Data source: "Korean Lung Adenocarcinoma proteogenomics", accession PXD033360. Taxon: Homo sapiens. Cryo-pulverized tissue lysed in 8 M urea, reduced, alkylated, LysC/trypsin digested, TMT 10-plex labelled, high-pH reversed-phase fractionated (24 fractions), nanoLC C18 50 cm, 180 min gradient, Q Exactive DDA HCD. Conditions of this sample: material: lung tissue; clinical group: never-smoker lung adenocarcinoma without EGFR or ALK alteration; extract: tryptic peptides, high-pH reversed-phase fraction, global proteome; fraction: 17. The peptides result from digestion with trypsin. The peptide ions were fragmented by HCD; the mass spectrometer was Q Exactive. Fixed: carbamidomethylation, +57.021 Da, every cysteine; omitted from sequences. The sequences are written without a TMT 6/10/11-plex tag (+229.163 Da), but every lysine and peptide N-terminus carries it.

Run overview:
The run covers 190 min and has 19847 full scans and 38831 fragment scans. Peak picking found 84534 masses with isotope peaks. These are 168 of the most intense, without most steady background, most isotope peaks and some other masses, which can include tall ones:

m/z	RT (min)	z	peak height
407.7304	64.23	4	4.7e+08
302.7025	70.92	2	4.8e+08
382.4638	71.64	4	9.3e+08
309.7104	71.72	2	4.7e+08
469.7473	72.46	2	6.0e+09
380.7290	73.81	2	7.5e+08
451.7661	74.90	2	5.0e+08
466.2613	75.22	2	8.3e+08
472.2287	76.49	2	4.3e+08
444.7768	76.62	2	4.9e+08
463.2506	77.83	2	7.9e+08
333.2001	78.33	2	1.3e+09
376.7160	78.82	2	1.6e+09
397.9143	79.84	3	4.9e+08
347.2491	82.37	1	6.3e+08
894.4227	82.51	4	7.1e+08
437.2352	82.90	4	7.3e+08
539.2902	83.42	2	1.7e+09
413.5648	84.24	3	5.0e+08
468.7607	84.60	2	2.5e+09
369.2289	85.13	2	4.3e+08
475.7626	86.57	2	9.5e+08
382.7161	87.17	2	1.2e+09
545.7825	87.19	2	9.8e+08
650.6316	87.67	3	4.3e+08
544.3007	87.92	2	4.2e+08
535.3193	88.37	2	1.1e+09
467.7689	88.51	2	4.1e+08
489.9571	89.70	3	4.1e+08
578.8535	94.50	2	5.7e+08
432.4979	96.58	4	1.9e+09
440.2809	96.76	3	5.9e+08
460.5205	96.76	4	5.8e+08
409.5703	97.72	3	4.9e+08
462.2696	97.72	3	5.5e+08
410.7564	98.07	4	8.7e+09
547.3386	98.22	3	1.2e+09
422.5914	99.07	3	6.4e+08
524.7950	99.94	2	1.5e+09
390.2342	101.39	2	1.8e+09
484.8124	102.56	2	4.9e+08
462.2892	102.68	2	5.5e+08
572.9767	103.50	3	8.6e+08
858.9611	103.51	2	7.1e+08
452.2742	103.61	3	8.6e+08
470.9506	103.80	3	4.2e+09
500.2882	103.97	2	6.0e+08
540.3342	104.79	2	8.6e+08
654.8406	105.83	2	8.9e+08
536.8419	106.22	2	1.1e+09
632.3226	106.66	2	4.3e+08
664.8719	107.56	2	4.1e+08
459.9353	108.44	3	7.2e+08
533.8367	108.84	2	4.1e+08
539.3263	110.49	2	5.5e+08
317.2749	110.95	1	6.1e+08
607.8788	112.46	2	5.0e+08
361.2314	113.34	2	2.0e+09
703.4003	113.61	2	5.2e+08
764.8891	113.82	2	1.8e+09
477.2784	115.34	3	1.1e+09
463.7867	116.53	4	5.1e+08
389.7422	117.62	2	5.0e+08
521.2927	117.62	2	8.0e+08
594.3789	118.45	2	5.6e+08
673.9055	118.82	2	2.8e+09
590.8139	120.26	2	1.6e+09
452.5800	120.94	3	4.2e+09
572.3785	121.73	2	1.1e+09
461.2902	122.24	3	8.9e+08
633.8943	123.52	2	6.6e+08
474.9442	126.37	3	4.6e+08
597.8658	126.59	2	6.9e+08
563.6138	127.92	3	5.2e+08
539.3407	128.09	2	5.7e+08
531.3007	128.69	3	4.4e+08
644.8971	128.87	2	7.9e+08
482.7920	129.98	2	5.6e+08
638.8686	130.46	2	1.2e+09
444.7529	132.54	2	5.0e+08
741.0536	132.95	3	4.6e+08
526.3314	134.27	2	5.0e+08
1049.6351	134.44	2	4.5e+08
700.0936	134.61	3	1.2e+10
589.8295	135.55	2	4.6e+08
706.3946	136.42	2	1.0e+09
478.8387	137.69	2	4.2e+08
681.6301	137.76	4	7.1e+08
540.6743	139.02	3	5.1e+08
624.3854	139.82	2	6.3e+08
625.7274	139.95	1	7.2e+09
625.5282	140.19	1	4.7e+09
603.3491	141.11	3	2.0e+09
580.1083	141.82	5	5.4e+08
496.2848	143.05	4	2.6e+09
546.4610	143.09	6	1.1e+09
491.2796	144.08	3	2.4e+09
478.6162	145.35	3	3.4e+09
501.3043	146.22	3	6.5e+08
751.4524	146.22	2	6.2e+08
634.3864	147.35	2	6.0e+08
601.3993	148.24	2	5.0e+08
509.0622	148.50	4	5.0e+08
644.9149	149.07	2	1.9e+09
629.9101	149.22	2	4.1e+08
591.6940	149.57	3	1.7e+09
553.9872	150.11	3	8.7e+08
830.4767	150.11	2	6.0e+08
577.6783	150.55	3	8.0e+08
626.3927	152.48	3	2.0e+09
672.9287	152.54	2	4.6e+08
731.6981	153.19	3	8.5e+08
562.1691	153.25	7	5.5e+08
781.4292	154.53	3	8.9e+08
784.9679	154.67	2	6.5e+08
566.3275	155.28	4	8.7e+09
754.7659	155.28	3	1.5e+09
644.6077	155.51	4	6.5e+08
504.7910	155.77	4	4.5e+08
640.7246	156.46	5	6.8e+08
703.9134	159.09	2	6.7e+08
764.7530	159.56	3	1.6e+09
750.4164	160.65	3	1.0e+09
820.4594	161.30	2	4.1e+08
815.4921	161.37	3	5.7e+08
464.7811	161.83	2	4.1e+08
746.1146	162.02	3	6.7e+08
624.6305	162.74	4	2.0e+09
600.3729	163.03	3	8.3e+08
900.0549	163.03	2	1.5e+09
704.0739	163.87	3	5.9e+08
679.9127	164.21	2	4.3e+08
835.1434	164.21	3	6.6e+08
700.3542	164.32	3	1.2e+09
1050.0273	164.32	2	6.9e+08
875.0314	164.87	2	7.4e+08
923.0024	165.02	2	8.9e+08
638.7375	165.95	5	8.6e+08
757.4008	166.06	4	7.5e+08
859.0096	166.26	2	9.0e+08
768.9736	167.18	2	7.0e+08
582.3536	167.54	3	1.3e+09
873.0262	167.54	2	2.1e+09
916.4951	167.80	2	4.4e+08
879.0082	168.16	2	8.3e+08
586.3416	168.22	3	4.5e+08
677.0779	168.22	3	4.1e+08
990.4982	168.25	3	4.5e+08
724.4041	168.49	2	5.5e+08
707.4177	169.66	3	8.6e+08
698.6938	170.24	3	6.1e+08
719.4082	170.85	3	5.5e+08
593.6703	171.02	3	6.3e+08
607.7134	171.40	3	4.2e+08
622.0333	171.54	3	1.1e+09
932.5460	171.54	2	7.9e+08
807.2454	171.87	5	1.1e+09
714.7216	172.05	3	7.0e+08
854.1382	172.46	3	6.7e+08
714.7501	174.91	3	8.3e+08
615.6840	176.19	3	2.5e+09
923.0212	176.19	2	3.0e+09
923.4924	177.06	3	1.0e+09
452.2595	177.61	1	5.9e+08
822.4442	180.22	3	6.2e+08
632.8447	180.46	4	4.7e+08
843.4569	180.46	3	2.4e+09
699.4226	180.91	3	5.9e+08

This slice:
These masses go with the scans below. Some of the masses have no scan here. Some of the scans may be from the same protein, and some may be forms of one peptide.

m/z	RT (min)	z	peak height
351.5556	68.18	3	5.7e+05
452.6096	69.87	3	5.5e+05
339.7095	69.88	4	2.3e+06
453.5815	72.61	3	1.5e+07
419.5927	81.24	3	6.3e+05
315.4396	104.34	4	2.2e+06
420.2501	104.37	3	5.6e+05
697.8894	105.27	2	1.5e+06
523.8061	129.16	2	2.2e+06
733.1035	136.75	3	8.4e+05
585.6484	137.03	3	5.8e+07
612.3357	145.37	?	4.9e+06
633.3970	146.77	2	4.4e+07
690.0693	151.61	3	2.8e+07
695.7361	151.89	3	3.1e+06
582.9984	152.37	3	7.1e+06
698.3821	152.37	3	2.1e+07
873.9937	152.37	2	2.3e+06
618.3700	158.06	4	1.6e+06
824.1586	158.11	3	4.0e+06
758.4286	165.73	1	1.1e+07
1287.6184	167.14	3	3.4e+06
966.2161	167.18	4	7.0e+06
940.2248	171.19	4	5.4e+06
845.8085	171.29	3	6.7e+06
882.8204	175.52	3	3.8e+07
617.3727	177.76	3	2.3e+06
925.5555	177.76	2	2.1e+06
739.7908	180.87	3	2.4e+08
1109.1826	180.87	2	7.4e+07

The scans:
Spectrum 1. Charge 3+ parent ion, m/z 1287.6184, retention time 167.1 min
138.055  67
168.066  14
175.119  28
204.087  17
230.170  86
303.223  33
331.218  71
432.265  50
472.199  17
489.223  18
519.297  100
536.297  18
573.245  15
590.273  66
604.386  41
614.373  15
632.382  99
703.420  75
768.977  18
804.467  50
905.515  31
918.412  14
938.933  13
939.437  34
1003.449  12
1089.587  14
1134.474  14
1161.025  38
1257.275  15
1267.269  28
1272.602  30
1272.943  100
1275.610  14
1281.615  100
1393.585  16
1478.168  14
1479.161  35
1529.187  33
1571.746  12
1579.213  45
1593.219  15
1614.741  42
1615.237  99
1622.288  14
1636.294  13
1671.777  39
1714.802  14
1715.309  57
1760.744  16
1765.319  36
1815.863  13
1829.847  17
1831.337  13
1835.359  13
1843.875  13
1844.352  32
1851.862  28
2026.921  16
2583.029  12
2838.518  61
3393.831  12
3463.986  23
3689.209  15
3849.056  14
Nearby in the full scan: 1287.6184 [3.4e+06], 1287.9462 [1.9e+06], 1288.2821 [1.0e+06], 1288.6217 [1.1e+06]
Assignments:
175.119 → y1 +R
489.223 → y4 +GPC
590.273 → y5 +T
918.412 → y8 +QAE
1134.474 → y10 +SE
1393.585 → y12 +VC
938.933 → y16^2
1003.449 → y17^2 +E
1161.025 → y20^2 +SVE
1478.168 → y26^2
1579.213 → y28^2 +TT
1614.741 → y29^2 +A
1765.319 → y32^2 +TSI
331.218 → b1 +T
432.265 → b2 +T
519.297 → b3 +S
632.382 → b4 +I
703.420 → b5 +A
804.467 → b6 +T
905.515 → b7 +T
472.199 → y4-NH3
573.245 → y5-NH3
614.373 → b4-H2O
303.223 → a1
604.386 → a4
1281.615 → prec-NH3^3
230.170 → cleaved tag
939.437 → y16^2 isotope
1615.237 → y29^2 isotope
Peptide: TTSIATTTTTTTESVEEVVREVCSEQAETGPCR selected as M+1
Assignment confidence: very high

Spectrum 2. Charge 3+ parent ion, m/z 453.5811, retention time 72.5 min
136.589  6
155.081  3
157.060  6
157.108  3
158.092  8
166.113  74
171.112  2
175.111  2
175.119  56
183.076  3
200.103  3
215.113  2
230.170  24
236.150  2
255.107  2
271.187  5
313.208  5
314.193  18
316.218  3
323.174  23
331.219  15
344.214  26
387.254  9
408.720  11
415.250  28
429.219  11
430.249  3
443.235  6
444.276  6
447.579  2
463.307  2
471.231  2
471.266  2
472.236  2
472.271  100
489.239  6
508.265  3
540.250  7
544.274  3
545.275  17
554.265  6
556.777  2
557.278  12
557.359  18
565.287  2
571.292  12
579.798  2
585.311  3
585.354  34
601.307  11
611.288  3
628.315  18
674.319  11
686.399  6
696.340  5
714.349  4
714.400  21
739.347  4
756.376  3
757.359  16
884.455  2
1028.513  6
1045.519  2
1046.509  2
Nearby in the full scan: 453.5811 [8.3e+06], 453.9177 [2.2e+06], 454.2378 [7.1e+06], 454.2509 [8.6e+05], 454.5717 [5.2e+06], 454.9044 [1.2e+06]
Assignments:
175.119 → y1 +R
331.219 → y2 +R
166.113 → y2^2
323.174 → y5^2 +AQD
508.265 → y9^2
344.214 → b1 +N
415.250 → b2 +A
472.271 → b3 +G
585.354 → b4 +I
714.400 → b5 +E
1028.513 → b8 +AQD
157.108 → y1-H2O
158.092 → y1-NH3
313.208 → y2-H2O
314.193 → y2-NH3
429.219 → y3-NH3
215.113 → y3-NH3^2
557.278 → y4-NH3
628.315 → y5-NH3
756.376 → y6-H2O
757.359 → y6-NH3
316.218 → a1
387.254 → a2
444.276 → a3
557.359 → a4
686.399 → a5
447.579 → prec-H2O^3
171.112 → int. GI
200.103 → int. AQ
471.231 → int. AQDR
230.170 → cleaved tag
Peptide: NAGIEAQDRR
Assignment confidence: very high

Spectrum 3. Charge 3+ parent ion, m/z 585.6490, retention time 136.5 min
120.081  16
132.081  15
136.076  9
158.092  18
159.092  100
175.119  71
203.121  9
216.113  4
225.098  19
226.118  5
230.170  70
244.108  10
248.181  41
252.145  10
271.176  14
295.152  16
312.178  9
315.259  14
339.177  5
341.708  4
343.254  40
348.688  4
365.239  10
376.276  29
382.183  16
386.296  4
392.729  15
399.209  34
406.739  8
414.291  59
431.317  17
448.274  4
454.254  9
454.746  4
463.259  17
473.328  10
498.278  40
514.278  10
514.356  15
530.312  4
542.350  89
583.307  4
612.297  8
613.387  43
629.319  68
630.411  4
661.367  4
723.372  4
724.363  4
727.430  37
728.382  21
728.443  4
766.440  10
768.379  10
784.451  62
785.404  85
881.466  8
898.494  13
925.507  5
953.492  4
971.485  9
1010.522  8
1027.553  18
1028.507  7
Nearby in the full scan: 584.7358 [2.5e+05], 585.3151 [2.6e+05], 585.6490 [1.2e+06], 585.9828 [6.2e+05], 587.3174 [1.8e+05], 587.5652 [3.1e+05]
Assignments:
175.119 → y1 +R
312.178 → y2 +H
399.209 → y3 +S
498.278 → y4 +V
629.319 → y5 +M
728.382 → y6 +V
785.404 → y7 +G
971.485 → y8 +W
1028.507 → y9 +G
343.254 → b1 +L
414.291 → b2 +A
542.350 → b3 +Q
613.387 → b4 +A
727.430 → b5 +N
784.451 → b6 +G
1027.553 → b8 +WG
158.092 → y1-NH3
295.152 → y2-NH3
382.183 → y3-NH3
612.297 → y5-NH3
768.379 → y7-NH3
766.440 → b6-H2O
1010.522 → b8-NH3
315.259 → a1
386.296 → a2
514.356 → a3
216.113 → int. GW-CO
225.098 → int. SH
244.108 → int. GW
159.092 → imm(W)
230.170 → cleaved tag
Peptide: LAQANGWGVMVSHR
Assignment confidence: very high

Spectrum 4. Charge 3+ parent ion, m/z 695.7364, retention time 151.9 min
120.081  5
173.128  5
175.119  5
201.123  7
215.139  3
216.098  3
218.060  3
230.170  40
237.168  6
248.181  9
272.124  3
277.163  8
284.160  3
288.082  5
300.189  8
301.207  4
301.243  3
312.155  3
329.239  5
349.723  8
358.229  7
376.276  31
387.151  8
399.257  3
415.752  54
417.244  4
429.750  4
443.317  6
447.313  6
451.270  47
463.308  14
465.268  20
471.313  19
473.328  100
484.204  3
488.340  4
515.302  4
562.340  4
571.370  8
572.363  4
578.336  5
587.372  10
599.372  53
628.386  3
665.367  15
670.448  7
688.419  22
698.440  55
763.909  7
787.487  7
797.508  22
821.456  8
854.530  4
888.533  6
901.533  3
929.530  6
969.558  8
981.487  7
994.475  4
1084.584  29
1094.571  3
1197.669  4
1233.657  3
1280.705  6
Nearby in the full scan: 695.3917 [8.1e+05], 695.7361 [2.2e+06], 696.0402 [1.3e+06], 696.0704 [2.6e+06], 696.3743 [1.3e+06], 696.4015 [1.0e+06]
Assignments:
376.276 → y1 +K
473.328 → y2 +P
237.168 → y2^2
587.372 → y3 +N
688.419 → y4 +T
787.487 → y5 +V
888.533 → y6 +T
301.207 → b1 +A
358.229 → b2 +G
471.313 → b3 +I
599.372 → b4 +Q
698.440 → b5 +V
797.508 → b6 +V
854.530 → b7 +G
969.558 → b8 +D
1084.584 → b9 +D
1197.669 → b10 +L
1280.705 → b11-H2O
443.317 → a3
670.448 → a5
173.128 → int. TV-CO
201.123 → int. TV
215.139 → int. LT
216.098 → int. TN
272.124 → int. VGD
288.082 → int. GDD
387.151 → int. VGDD
230.170 → cleaved tag
Peptide: AGIQVVGDDLTVTNPK
Assignment confidence: very high

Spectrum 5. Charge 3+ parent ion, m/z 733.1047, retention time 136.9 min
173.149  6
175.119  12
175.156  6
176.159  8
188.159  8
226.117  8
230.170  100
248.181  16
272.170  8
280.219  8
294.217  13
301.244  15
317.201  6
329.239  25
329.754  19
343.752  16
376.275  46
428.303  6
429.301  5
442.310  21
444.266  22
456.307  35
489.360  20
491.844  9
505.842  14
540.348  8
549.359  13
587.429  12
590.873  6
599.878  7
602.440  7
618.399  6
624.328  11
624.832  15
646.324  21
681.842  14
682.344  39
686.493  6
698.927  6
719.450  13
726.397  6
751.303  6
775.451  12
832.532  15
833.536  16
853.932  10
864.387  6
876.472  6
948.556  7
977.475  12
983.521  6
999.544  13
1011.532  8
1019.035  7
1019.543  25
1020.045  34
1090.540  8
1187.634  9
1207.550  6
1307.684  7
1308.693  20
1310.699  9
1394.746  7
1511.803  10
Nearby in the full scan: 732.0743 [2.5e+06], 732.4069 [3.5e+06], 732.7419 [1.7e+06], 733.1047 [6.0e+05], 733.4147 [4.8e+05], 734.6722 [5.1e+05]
Assignments: -
Peptide: unknown

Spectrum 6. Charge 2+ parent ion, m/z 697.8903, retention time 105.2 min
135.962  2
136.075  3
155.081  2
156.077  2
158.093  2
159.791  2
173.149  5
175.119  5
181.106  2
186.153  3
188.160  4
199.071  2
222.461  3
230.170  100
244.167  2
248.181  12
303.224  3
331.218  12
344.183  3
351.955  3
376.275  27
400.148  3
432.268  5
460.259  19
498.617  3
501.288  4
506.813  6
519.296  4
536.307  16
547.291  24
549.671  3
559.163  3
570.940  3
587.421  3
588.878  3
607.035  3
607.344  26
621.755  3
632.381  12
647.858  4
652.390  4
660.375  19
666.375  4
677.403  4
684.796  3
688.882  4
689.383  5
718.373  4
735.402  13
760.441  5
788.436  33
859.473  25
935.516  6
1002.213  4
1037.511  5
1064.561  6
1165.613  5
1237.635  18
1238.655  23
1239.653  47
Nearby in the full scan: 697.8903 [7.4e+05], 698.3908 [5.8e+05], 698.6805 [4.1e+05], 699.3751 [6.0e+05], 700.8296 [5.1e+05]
Assignments:
376.275 → y1 +K
536.307 → y2 +C
607.344 → y3 +A
735.402 → y4 +Q
935.516 → y6 +SL
1064.561 → y7 +E
331.218 → b1 +T
460.259 → b2 +E
547.291 → b3 +S
660.375 → b4 +L
788.436 → b5 +Q
859.473 → b6 +A
718.373 → y4-NH3
303.224 → a1
432.268 → a2
519.296 → a3
632.381 → a4
760.441 → a5
688.882 → prec-H2O^2
689.383 → prec-NH3^2
230.170 → cleaved tag
Peptide: TESLQACK
Assignment confidence: low
Other contenders: TESIQACK [low]
Mass alone cannot separate the I and L versions.

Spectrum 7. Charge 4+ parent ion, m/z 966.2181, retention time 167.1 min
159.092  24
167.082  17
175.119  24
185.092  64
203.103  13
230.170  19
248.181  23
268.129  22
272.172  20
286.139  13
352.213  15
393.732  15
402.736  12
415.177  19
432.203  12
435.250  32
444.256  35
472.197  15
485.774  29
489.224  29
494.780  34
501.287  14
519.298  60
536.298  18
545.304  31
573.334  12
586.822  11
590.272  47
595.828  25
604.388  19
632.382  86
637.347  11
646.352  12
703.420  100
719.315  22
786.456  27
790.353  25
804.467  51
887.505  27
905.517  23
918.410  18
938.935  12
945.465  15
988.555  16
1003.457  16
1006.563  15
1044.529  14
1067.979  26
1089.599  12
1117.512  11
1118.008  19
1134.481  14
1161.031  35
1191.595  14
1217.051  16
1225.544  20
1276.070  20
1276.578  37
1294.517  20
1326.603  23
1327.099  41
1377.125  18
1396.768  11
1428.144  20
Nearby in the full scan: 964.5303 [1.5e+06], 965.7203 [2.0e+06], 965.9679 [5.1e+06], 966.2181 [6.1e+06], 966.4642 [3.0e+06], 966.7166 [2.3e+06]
Assignments:
175.119 → y1 +R
432.203 → y3 +PC
489.224 → y4 +G
590.272 → y5 +T
719.315 → y6 +E
790.353 → y7 +A
918.410 → y8 +Q
1134.481 → y10 +SE
1294.517 → y11 +C
938.935 → y16^2
1003.457 → y17^2 +E
1067.979 → y18^2 +E
1117.512 → y19^2 +V
1161.031 → y20^2 +S
1225.544 → y21^2 +E
1276.070 → y22^2 +T
1326.603 → y23^2 +T
1377.125 → y24^2 +T
519.298 → b3 +TTS
632.382 → b4 +I
703.420 → b5 +A
804.467 → b6 +T
905.517 → b7 +T
1006.563 → b8 +T
415.177 → y3-NH3
472.197 → y4-NH3
501.287 → b3-H2O
786.456 → b6-H2O
887.505 → b7-H2O
988.555 → b8-H2O
1089.599 → b9-H2O
604.388 → a4
185.092 → int. TT-H2O
203.103 → int. TT
230.170 → cleaved tag
1118.008 → y19^2 isotope
1276.578 → y22^2 isotope
1327.099 → y23^2 isotope
Peptide: TTSIATTTTTTTESVEEVVREVCSEQAETGPCR selected as M+2
Assignment confidence: very high

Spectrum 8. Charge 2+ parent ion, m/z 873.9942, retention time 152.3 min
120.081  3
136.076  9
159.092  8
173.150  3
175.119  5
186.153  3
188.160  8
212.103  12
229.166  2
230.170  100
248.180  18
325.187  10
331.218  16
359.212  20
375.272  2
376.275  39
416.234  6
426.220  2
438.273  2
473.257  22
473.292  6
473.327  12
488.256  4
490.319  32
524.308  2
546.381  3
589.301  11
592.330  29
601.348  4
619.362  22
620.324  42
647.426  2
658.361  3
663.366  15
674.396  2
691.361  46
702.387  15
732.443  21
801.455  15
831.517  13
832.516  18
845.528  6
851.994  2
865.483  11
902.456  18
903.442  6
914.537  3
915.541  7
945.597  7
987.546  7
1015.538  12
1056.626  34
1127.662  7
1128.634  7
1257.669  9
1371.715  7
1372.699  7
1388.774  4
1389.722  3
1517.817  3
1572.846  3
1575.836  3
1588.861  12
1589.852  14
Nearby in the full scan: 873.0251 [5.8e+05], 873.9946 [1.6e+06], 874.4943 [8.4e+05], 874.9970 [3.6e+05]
Assignments:
376.275 → y1 +K
490.319 → y2 +N
619.362 → y3 +E
732.443 → y4 +L
845.528 → y5 +I
1056.626 → y7 +PN
1127.662 → y8 +A
1388.774 → y11 +GGF
359.212 → b1 +E
416.234 → b2 +G
473.257 → b3 +G
620.324 → b4 +F
691.361 → b5 +A
902.456 → b7 +PN
1015.538 → b8 +I
1128.634 → b9 +L
1257.669 → b10 +E
1371.715 → b11 +N
473.292 → y2-NH3
601.348 → y3-H2O
331.218 → a1
592.330 → a4
663.366 → a5
987.546 → a8
865.483 → prec-NH3^2
212.103 → int. PN
325.187 → int. PNI
438.273 → int. PNIL
120.081 → imm(F)
230.170 → cleaved tag
Peptide: EGGFAPNILENK
Assignment confidence: very high

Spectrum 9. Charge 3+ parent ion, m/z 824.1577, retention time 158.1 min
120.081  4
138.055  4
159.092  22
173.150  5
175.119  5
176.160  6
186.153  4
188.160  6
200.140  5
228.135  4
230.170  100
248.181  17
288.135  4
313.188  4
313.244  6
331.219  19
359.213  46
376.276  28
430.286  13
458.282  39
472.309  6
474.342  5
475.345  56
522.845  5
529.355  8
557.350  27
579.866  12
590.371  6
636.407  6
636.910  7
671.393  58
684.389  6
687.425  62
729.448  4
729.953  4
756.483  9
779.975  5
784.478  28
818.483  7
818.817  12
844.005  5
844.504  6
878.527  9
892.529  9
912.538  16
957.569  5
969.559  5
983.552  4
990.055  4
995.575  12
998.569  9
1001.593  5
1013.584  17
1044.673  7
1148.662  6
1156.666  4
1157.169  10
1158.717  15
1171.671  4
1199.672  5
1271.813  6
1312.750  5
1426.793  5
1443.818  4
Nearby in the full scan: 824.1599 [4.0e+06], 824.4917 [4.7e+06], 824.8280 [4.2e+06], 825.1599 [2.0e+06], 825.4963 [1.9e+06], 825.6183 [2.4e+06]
Assignments:
376.276 → y1 +K
475.345 → y2 +V
590.371 → y3 +D
687.425 → y4 +P
1044.673 → y5 +K
522.845 → y5^2
1158.717 → y6 +N
579.866 → y6^2
1271.813 → y7 +I
636.407 → y7^2
729.448 → y8^2 +W
779.975 → y9^2 +T
844.005 → y10^2 +Q
957.569 → y12^2 +NI
359.213 → b1 +E
458.282 → b2 +V
557.350 → b3 +V
671.393 → b4 +N
784.478 → b5 +I
912.538 → b6 +Q
1013.584 → b7 +T
1199.672 → b8 +W
1312.750 → b9 +I
1426.793 → b10 +N
892.529 → b11^2 +K
998.569 → b13^2 +PD
995.575 → b7-H2O
990.055 → b13-NH3^2
331.219 → a1
430.286 → a2
529.355 → a3
756.483 → a5
1171.671 → a8
818.483 → prec-NH3^3
200.140 → int. NI-CO
228.135 → int. NI
288.135 → int. TW
313.188 → int. VVN
472.309 → int. NK
684.389 → int. NKPD
159.092 → imm(W)
230.170 → cleaved tag
636.910 → y7^2 isotope
729.953 → y8^2 isotope
818.817 → prec-NH3^3 isotope
844.504 → y10^2 isotope
Peptide: EVVNIQTWINKPDVK
Assignment confidence: very high

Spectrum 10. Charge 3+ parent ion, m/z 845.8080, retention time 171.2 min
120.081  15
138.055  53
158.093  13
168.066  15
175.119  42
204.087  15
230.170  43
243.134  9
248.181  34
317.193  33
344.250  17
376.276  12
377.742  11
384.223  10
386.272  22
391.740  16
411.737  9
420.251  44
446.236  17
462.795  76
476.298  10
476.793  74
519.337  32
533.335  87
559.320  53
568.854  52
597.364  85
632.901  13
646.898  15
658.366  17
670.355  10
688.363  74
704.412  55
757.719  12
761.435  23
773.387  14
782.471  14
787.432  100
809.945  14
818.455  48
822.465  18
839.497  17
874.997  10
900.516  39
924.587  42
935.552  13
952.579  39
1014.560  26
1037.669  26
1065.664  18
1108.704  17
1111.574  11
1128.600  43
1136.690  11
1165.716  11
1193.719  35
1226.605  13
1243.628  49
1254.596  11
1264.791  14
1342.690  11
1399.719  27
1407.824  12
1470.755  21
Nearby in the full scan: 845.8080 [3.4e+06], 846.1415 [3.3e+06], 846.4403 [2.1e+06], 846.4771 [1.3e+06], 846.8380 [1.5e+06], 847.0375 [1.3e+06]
Assignments:
175.119 → y1 +R
317.193 → y3 +AA
446.236 → y4 +E
559.320 → y5 +L
688.363 → y6 +E
787.432 → y7 +V
900.516 → y8 +L
1014.560 → y9 +N
1128.600 → y10 +N
1243.628 → y11 +D
1342.690 → y12 +V
1399.719 → y13 +G
1470.755 → y14 +A
386.272 → b1 +R
782.471 → b5
391.740 → b5^2
839.497 → b6 +G
420.251 → b6^2
952.579 → b7 +L
476.793 → b7^2
1065.664 → b8 +L
533.335 → b8^2
1136.690 → b9 +A
568.854 → b9^2
1193.719 → b10 +G
597.364 → b10^2
646.898 → b11^2 +V
1407.824 → b12 +D
704.412 → b12^2
761.435 → b13^2 +N
818.455 → b14^2 +N
874.997 → b15^2 +L
158.093 → y1-NH3
670.355 → y6-H2O
1111.574 → y10-NH3
1226.605 → y11-NH3
822.465 → b6-NH3
411.737 → b6-NH3^2
935.552 → b7-NH3
809.945 → b14-NH3^2
924.587 → a7
1037.669 → a8
1108.704 → a9
243.134 → int. LE
230.170 → cleaved tag
Peptide: RPGLEGLLAGVDNNLVELEAAR
Assignment confidence: very high

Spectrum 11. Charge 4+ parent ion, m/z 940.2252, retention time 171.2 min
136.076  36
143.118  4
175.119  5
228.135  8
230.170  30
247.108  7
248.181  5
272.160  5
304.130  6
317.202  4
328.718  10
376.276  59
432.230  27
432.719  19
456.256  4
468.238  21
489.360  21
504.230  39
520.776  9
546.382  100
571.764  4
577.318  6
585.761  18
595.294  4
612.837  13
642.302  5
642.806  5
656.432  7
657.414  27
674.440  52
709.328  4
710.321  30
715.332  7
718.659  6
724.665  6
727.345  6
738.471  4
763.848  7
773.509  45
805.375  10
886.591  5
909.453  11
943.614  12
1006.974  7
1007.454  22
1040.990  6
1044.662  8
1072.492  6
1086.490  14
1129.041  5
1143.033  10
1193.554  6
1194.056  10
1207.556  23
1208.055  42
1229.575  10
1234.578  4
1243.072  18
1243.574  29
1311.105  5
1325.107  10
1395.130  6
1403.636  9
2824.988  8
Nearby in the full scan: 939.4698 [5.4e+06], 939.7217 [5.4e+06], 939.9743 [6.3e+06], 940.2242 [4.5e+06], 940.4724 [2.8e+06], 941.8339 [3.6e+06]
Assignments:
376.276 → y1 +K
489.360 → y2 +L
546.382 → y3 +G
674.440 → y4 +Q
773.509 → y5 +V
886.591 → y6 +I
943.614 → y7 +G
1044.662 → y8 +T
317.202 → b1 +S
432.230 → b2 +D
595.294 → b3 +Y
710.321 → b4 +D
656.432 → y4-H2O
657.414 → y4-NH3
1007.454 → b7-CH4SO
228.135 → int. LN
272.160 → int. TGI
136.076 → imm(Y)
230.170 → cleaved tag
Peptide: SDYDM[Oxidation]VDYLNELRESCLEAYTGIVQGLK selected as M+2
Assignment confidence: high

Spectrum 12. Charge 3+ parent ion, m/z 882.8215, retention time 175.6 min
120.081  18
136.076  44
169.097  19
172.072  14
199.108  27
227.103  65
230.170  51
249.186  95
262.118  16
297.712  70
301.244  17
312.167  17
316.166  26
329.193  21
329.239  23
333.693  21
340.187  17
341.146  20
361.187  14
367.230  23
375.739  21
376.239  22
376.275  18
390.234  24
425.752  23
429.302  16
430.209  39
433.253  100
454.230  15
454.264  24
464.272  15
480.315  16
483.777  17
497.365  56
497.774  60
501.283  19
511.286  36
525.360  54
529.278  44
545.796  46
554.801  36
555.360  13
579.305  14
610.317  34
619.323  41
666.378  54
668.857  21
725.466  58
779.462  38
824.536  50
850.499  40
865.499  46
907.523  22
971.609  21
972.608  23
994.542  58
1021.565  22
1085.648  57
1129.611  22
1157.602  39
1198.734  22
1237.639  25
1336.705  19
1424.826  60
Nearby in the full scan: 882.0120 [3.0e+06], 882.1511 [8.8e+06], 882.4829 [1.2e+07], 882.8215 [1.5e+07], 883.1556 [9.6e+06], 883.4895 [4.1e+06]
Assignments:
367.230 → b1 +H
480.315 → b2 +I
666.378 → b4 +AD
333.693 → b4^2
779.462 → b5 +L
390.234 → b5^2
850.499 → b6 +A
425.752 → b6^2
907.523 → b7 +G
454.264 → b7^2
1021.565 → b8 +N
511.286 → b8^2
554.801 → b9^2 +S
1237.639 → b10 +E
619.323 → b10^2
1336.705 → b11 +V
668.857 → b11^2
545.796 → b9-H2O^2
610.317 → b10-H2O^2
316.166 → int. PAF
361.187 → int. FNV
430.209 → int. PAFN
529.278 → int. PAFNV
120.081 → imm(F)
230.170 → cleaved tag
Peptide: HIADLAGNSEVILPVPAFNVINGG
Assignment confidence: high

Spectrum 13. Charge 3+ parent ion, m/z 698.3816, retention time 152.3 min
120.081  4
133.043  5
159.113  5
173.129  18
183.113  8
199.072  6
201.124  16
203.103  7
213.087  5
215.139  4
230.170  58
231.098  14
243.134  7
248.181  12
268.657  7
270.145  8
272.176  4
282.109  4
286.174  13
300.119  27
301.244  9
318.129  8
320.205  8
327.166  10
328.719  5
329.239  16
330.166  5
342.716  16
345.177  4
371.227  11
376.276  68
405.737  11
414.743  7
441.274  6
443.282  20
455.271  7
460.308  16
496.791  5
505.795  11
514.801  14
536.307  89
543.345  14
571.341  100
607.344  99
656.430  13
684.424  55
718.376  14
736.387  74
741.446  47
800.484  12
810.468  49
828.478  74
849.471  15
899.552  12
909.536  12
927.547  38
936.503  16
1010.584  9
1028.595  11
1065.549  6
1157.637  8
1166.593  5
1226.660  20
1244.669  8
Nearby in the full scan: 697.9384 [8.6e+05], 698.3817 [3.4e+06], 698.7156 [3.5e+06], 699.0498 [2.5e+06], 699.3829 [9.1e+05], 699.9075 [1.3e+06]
Assignments:
376.276 → y1 +K
536.307 → y2 +C
268.657 → y2^2
607.344 → y3 +A
736.387 → y4 +Q[Deamidated]
849.471 → y5 +L
936.503 → y6 +S
1065.549 → y7 +E
1166.593 → y8 +T
329.239 → b1 +V
443.282 → b2 +N
571.341 → b3 +Q
684.424 → b4 +I
741.446 → b5 +G
828.478 → b6 +S
927.547 → b7 +V
1028.595 → b8 +T
1157.637 → b9 +E
1244.669 → b10 +S
718.376 → y4-H2O
810.468 → b6-H2O
909.536 → b7-H2O
1010.584 → b8-H2O
1226.660 → b10-H2O
301.244 → a1
543.345 → a3
656.430 → a4
800.484 → a6
899.552 → a7
173.129 → int. VT-CO
183.113 → int. VT-H2O
201.124 → int. VT
203.103 → int. TE-CO
213.087 → int. TE-H2O
215.139 → int. LQ[Deamidated]-CO
231.098 → int. TE
243.134 → int. LQ[Deamidated]
300.119 → int. TES-H2O
318.129 → int. TES
330.166 → int. VTE
345.177 → int. GSVT
133.043 → imm(C(cam))
230.170 → cleaved tag
Peptide: VNQIGSVTESLQ[Deamidated]ACK
Assignment confidence: low
Other contenders: VNQIGSVTESIQ[Deamidated]ACK [low]
Mass alone cannot separate the I and L versions.

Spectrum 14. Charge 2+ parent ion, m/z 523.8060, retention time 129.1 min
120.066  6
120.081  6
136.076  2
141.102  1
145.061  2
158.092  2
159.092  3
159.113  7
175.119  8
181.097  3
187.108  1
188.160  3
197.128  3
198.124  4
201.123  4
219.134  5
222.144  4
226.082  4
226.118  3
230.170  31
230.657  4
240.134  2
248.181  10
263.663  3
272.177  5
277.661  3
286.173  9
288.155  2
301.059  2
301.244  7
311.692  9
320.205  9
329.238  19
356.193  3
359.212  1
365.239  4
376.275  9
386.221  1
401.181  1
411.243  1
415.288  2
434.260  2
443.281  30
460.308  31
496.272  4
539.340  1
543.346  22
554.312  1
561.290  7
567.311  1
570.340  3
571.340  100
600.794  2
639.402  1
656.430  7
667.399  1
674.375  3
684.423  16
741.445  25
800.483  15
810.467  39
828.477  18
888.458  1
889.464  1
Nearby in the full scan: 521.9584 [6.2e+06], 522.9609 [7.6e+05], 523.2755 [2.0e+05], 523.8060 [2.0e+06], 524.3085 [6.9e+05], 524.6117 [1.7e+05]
Assignments:
120.066 → y1 +T
219.134 → y2 +V
329.238 → b1 +V
443.281 → b2 +N
571.340 → b3 +Q
684.423 → b4 +I
741.445 → b5 +G
828.477 → b6 +S
201.123 → y2-H2O
288.155 → y3-H2O
554.312 → b3-NH3
667.399 → b4-NH3
810.467 → b6-H2O
301.244 → a1
415.288 → a2
543.346 → a3
656.430 → a4
800.483 → a6
145.061 → int. GS
159.113 → int. SV-CO
187.108 → int. SV
356.193 → int. NQI
230.170 → cleaved tag
Peptide: VNQIGSVT
Assignment confidence: very high

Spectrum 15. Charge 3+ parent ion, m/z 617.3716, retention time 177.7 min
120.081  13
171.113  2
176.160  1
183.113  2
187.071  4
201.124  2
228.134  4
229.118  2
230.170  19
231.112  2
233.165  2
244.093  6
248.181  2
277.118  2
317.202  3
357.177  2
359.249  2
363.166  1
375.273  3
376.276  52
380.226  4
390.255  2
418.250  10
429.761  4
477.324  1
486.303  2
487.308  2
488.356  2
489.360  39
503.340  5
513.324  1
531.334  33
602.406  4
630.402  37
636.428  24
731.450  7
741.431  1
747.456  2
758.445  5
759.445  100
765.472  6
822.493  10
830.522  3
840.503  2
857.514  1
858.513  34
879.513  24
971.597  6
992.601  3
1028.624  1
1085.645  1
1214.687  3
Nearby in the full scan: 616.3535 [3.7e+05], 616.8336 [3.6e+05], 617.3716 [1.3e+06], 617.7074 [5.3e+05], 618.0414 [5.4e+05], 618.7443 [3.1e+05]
Assignments:
376.276 → y1 +K
489.360 → y2 +L
636.428 → y3 +F
765.472 → y4 +E
822.493 → y5 +G
879.513 → y6 +G
992.601 → y7 +L
317.202 → b1 +S
418.250 → b2 +T
531.334 → b3 +L
630.402 → b4 +V
759.445 → b5 +E
858.513 → b6 +V
971.597 → b7 +L
1028.624 → b8 +G
1085.645 → b9 +G
1214.687 → b10 +E
359.249 → y1-NH3
747.456 → y4-H2O
513.324 → b3-H2O
741.431 → b5-H2O
840.503 → b6-H2O
390.255 → a2
503.340 → a3
602.406 → a4
731.450 → a5
830.522 → a6
171.113 → int. LG
187.071 → int. GE
201.124 → int. VE-CO
228.134 → int. LGG
229.118 → int. VE
244.093 → int. GGE
277.118 → int. EF
357.177 → int. LGGE
120.081 → imm(F)
230.170 → cleaved tag
Peptide: STLVEVLGGEFLK
Assignment confidence: very high

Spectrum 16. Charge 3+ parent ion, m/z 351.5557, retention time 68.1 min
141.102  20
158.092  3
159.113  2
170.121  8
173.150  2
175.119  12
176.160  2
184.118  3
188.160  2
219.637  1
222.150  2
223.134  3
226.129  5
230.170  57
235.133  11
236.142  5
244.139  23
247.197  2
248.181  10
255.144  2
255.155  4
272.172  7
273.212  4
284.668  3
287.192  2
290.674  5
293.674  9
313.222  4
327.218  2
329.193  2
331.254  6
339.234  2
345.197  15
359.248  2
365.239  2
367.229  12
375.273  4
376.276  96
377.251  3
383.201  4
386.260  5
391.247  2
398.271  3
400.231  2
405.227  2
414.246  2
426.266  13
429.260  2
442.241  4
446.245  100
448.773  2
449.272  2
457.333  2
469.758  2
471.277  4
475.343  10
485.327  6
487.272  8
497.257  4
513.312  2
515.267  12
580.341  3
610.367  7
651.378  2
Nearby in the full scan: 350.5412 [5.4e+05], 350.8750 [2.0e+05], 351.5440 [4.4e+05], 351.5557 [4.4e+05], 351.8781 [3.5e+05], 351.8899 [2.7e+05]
Assignments:
175.119 → y1 +R
272.172 → y2 +P
400.231 → y3 +Q
513.312 → y4 +L
610.367 → y5 +P
287.192 → b1 +G
222.150 → b2^2 +R
327.218 → b4^2 +PL
391.247 → b5^2 +Q
158.092 → y1-NH3
255.144 → y2-NH3
383.201 → y3-NH3
426.266 → b2-NH3
230.170 → cleaved tag
Peptide: GRPLQPR
Assignment confidence: high

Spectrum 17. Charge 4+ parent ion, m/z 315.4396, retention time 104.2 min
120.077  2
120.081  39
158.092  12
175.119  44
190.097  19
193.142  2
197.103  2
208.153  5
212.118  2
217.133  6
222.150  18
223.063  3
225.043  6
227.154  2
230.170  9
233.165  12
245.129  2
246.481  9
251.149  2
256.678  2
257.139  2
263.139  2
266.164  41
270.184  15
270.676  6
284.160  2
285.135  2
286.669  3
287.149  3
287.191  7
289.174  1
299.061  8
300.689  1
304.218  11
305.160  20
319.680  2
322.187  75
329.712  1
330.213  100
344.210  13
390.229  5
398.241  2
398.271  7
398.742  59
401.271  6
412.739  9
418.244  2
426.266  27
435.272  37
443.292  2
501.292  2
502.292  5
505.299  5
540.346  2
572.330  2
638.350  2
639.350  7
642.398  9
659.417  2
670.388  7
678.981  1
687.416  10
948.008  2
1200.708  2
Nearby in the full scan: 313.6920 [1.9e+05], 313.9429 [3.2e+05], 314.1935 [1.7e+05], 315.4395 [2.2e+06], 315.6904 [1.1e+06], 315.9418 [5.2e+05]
Assignments:
175.119 → y1 +R
322.187 → y2 +F
435.272 → y3 +L
572.330 → y4 +H
286.669 → y4^2
287.191 → b1 +G
443.292 → b2 +R
222.150 → b2^2
540.346 → b3 +P
270.676 → b3^2
687.416 → b4 +F
344.210 → b4^2
412.739 → b5^2 +H
158.092 → y1-NH3
305.160 → y2-NH3
418.244 → y3-NH3
426.266 → b2-NH3
670.388 → b4-NH3
659.417 → a4
217.133 → int. PF-CO
245.129 → int. PF
251.149 → int. HL
257.139 → int. FH-CO
285.135 → int. FH
120.081 → imm(F)
230.170 → cleaved tag
Peptide: GRPFHLFR
Assignment confidence: very high

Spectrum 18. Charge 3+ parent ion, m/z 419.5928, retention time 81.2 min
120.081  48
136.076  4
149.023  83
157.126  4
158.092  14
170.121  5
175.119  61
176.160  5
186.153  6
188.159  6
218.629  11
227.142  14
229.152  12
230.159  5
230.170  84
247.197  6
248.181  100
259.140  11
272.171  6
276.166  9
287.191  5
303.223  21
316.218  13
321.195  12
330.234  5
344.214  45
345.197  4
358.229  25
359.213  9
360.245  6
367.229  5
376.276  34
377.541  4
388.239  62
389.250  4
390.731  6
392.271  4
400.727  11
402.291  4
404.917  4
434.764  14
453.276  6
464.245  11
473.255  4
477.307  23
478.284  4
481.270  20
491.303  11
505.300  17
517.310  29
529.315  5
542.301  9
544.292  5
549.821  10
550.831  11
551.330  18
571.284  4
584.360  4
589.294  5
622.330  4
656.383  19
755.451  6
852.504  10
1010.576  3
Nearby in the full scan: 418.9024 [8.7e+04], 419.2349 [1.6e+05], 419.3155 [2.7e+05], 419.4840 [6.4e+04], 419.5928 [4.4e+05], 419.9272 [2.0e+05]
Assignments:
175.119 → y1 +R
276.166 → y2 +T
389.250 → y3 +I
517.310 → y5 +GA
287.191 → b1 +G
388.239 → b2 +T
584.360 → b4 +PV
434.764 → b7^2 +RGA
491.303 → b8^2 +I
158.092 → y1-NH3
259.140 → y2-NH3
656.383 → y6-NH3
755.451 → y7-NH3
852.504 → y8-NH3
390.731 → b6-NH3^2
360.245 → a2
230.170 → cleaved tag
Peptide: GTPVRGAITR
Assignment confidence: very high

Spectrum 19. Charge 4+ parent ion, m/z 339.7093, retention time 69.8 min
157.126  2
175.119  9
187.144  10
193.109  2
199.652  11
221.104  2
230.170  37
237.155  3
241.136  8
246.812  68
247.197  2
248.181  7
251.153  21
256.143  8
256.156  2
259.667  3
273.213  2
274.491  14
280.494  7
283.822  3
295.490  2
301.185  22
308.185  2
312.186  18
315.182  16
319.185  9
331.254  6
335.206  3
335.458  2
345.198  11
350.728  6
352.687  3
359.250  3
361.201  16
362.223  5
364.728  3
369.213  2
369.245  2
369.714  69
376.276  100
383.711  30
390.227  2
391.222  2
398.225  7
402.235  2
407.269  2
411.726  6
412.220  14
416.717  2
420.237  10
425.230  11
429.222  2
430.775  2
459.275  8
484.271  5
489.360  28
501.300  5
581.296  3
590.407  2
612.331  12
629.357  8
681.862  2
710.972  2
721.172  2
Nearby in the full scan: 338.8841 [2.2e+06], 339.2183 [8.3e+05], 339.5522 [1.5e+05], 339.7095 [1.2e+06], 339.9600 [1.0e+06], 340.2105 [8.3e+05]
Assignments:
376.276 → y1 +K
489.360 → y2 +L
590.407 → y3 +T
345.198 → b1 +D
501.300 → b2 +R
251.153 → b2^2
629.357 → b3 +Q
315.182 → b3^2
383.711 → b4^2 +H
256.143 → b4^3
359.250 → y1-NH3
484.271 → b2-NH3
612.331 → b3-NH3
425.230 → b5-H2O^2
335.206 → prec-H2O^4
230.170 → cleaved tag
335.458 → prec-H2O^4 isotope
Peptide: DRQHTLK
Assignment confidence: very high

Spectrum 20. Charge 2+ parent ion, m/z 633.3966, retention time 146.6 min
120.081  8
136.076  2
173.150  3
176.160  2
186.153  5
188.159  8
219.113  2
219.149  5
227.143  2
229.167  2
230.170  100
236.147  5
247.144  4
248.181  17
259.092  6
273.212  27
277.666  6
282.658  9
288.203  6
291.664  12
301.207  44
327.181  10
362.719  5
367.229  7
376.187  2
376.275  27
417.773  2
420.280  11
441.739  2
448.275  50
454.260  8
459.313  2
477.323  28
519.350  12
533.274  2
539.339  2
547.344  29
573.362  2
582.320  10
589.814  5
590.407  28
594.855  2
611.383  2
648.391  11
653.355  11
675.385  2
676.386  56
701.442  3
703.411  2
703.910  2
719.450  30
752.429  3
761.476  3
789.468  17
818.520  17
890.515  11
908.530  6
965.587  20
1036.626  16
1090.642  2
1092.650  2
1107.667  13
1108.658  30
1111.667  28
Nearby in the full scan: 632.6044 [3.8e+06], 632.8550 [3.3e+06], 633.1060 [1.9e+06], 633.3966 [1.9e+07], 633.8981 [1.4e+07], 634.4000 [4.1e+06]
Assignments:
376.275 → y1 +K
477.323 → y2 +T
590.407 → y3 +L
719.450 → y4 +E
818.520 → y5 +V
965.587 → y6 +F
301.207 → b1 +A
448.275 → b2 +F
547.344 → b3 +V
676.386 → b4 +E
789.468 → b5 +L
890.515 → b6 +T
459.313 → y2-H2O
701.442 → y4-H2O
273.212 → a1
420.280 → a2
519.350 → a3
648.391 → a4
761.476 → a5
219.149 → int. FV-CO
247.144 → int. FV
376.187 → int. FVE
120.081 → imm(F)
230.170 → cleaved tag
Peptide: AFVELTK
Assignment confidence: very high

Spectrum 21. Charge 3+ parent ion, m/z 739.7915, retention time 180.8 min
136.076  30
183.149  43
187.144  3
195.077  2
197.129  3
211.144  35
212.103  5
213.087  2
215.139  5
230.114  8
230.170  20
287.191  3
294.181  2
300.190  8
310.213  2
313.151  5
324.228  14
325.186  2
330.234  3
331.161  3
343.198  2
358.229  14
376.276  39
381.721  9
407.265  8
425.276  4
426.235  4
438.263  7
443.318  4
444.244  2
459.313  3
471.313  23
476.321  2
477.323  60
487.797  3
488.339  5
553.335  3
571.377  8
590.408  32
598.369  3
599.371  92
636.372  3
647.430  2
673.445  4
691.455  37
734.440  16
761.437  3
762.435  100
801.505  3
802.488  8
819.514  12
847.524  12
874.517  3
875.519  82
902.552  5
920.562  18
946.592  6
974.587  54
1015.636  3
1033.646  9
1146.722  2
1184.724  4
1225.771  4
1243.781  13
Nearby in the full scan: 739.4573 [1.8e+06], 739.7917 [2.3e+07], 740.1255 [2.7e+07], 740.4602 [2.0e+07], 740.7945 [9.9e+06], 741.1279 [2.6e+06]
Assignments:
376.276 → y1 +K
477.323 → y2 +T
590.408 → y3 +L
691.455 → y4 +T
819.514 → y5 +Q
920.562 → y6 +T
1033.646 → y7 +L
1146.722 → y8 +I
1243.781 → y9 +P
287.191 → b1 +G
358.229 → b2 +A
471.313 → b3 +L
599.371 → b4 +Q
762.435 → b5 +Y
875.519 → b6 +L
974.587 → b7 +V
1184.724 → b9 +PI
459.313 → y2-H2O
673.445 → y4-H2O
801.505 → y5-H2O
802.488 → y5-NH3
902.552 → y6-H2O
1015.636 → y7-H2O
1225.771 → y9-H2O
330.234 → a2
443.318 → a3
571.377 → a4
734.440 → a5
847.524 → a6
946.592 → a7
183.149 → int. PI-CO
187.144 → int. LT-CO
197.129 → int. VP
211.144 → int. PI
212.103 → int. TQ-H2O
215.139 → int. LT
230.114 → int. TQ
310.213 → int. LVP
313.151 → int. TQT-H2O
324.228 → int. PIL
325.186 → int. LTQ-H2O
331.161 → int. TQT
343.198 → int. LTQ
425.276 → int. PILT
444.244 → int. LTQT
553.335 → int. PILTQ
136.076 → imm(Y)
230.170 → cleaved tag
Peptide: GALQYLVPILTQTLTK
Assignment confidence: very high

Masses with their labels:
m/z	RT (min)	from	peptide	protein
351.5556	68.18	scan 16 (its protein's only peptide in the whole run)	GRPLQPR	TYSND1 (rests on one peptide)
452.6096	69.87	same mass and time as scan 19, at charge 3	DRQHTLK	APP
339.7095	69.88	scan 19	DRQHTLK	APP
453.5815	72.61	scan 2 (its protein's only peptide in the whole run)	NAGIEAQDRR	SYNPO (rests on one peptide)
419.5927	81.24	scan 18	GTPVRGAITR	KHDRBS1
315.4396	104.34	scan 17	GRPFHLFR	TBC1D23
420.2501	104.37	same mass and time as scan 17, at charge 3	GRPFHLFR	TBC1D23
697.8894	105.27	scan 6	TESLQACK (I or L uncertain)	ENO1 (or a close relative)
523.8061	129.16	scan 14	VNQIGSVT	ENO1 (or a close relative)
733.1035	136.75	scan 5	not assigned	-
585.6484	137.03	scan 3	LAQANGWGVMVSHR	ENO1
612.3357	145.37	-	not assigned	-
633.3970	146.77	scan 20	AFVELTK	PGM3
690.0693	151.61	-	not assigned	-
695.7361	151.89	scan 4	AGIQVVGDDLTVTNPK	ENO1
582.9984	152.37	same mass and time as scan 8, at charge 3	EGGFAPNILENK	ENO1
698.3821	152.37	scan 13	VNQIGSVTESLQ[Deamidated]ACK (I or L uncertain)	ENO1 (or a close relative)
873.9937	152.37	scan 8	EGGFAPNILENK	ENO1
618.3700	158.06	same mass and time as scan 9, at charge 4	EVVNIQTWINKPDVK	TBC1D23
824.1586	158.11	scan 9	EVVNIQTWINKPDVK	TBC1D23
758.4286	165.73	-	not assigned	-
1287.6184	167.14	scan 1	TTSIATTTTTTTESVEEVVREVCSEQAETGPCR selected as M+1	APP
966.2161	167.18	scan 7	TTSIATTTTTTTESVEEVVREVCSEQAETGPCR selected as M+2	APP
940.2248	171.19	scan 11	SDYDM[Oxidation]VDYLNELRESCLEAYTGIVQGLK selected as M+2	KPNB1
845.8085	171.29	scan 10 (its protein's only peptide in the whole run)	RPGLEGLLAGVDNNLVELEAAR	TRIM56 (rests on one peptide)
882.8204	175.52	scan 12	HIADLAGNSEVILPVPAFNVINGG	ENO1
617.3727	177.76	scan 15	STLVEVLGGEFLK	KPNB1
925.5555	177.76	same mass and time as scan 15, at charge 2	STLVEVLGGEFLK	KPNB1
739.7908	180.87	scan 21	GALQYLVPILTQTLTK	KPNB1
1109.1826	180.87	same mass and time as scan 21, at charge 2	GALQYLVPILTQTLTK	KPNB1

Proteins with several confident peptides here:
- Scans 1, 7 and 19: 2 peptides of Amyloid-beta precursor protein (APP, P05067). These scans cover residues 269-301 and 504-510 of its 770 residues.
- Scans 3, 4, 6, 8, 12, 13 and 14: 7 peptides of Alpha-enolase (ENO1, P06733). These scans cover residues 133-156, 210-221, 311-326 and 344-372 of its 434 residues. 3 of the peptides could also come from a close relative.
- Scans 9 and 17: 2 peptides of TBC1 domain family member 23 (TBC1D23, Q9NUY8). These scans cover residues 165-172 and 577-591 of its 699 residues.
- Scans 11, 15 and 21: 3 peptides of Importin subunit beta-1 (KPNB1, Q14974). These scans cover residues 317-332, 633-645 and 750-777 of its 876 residues.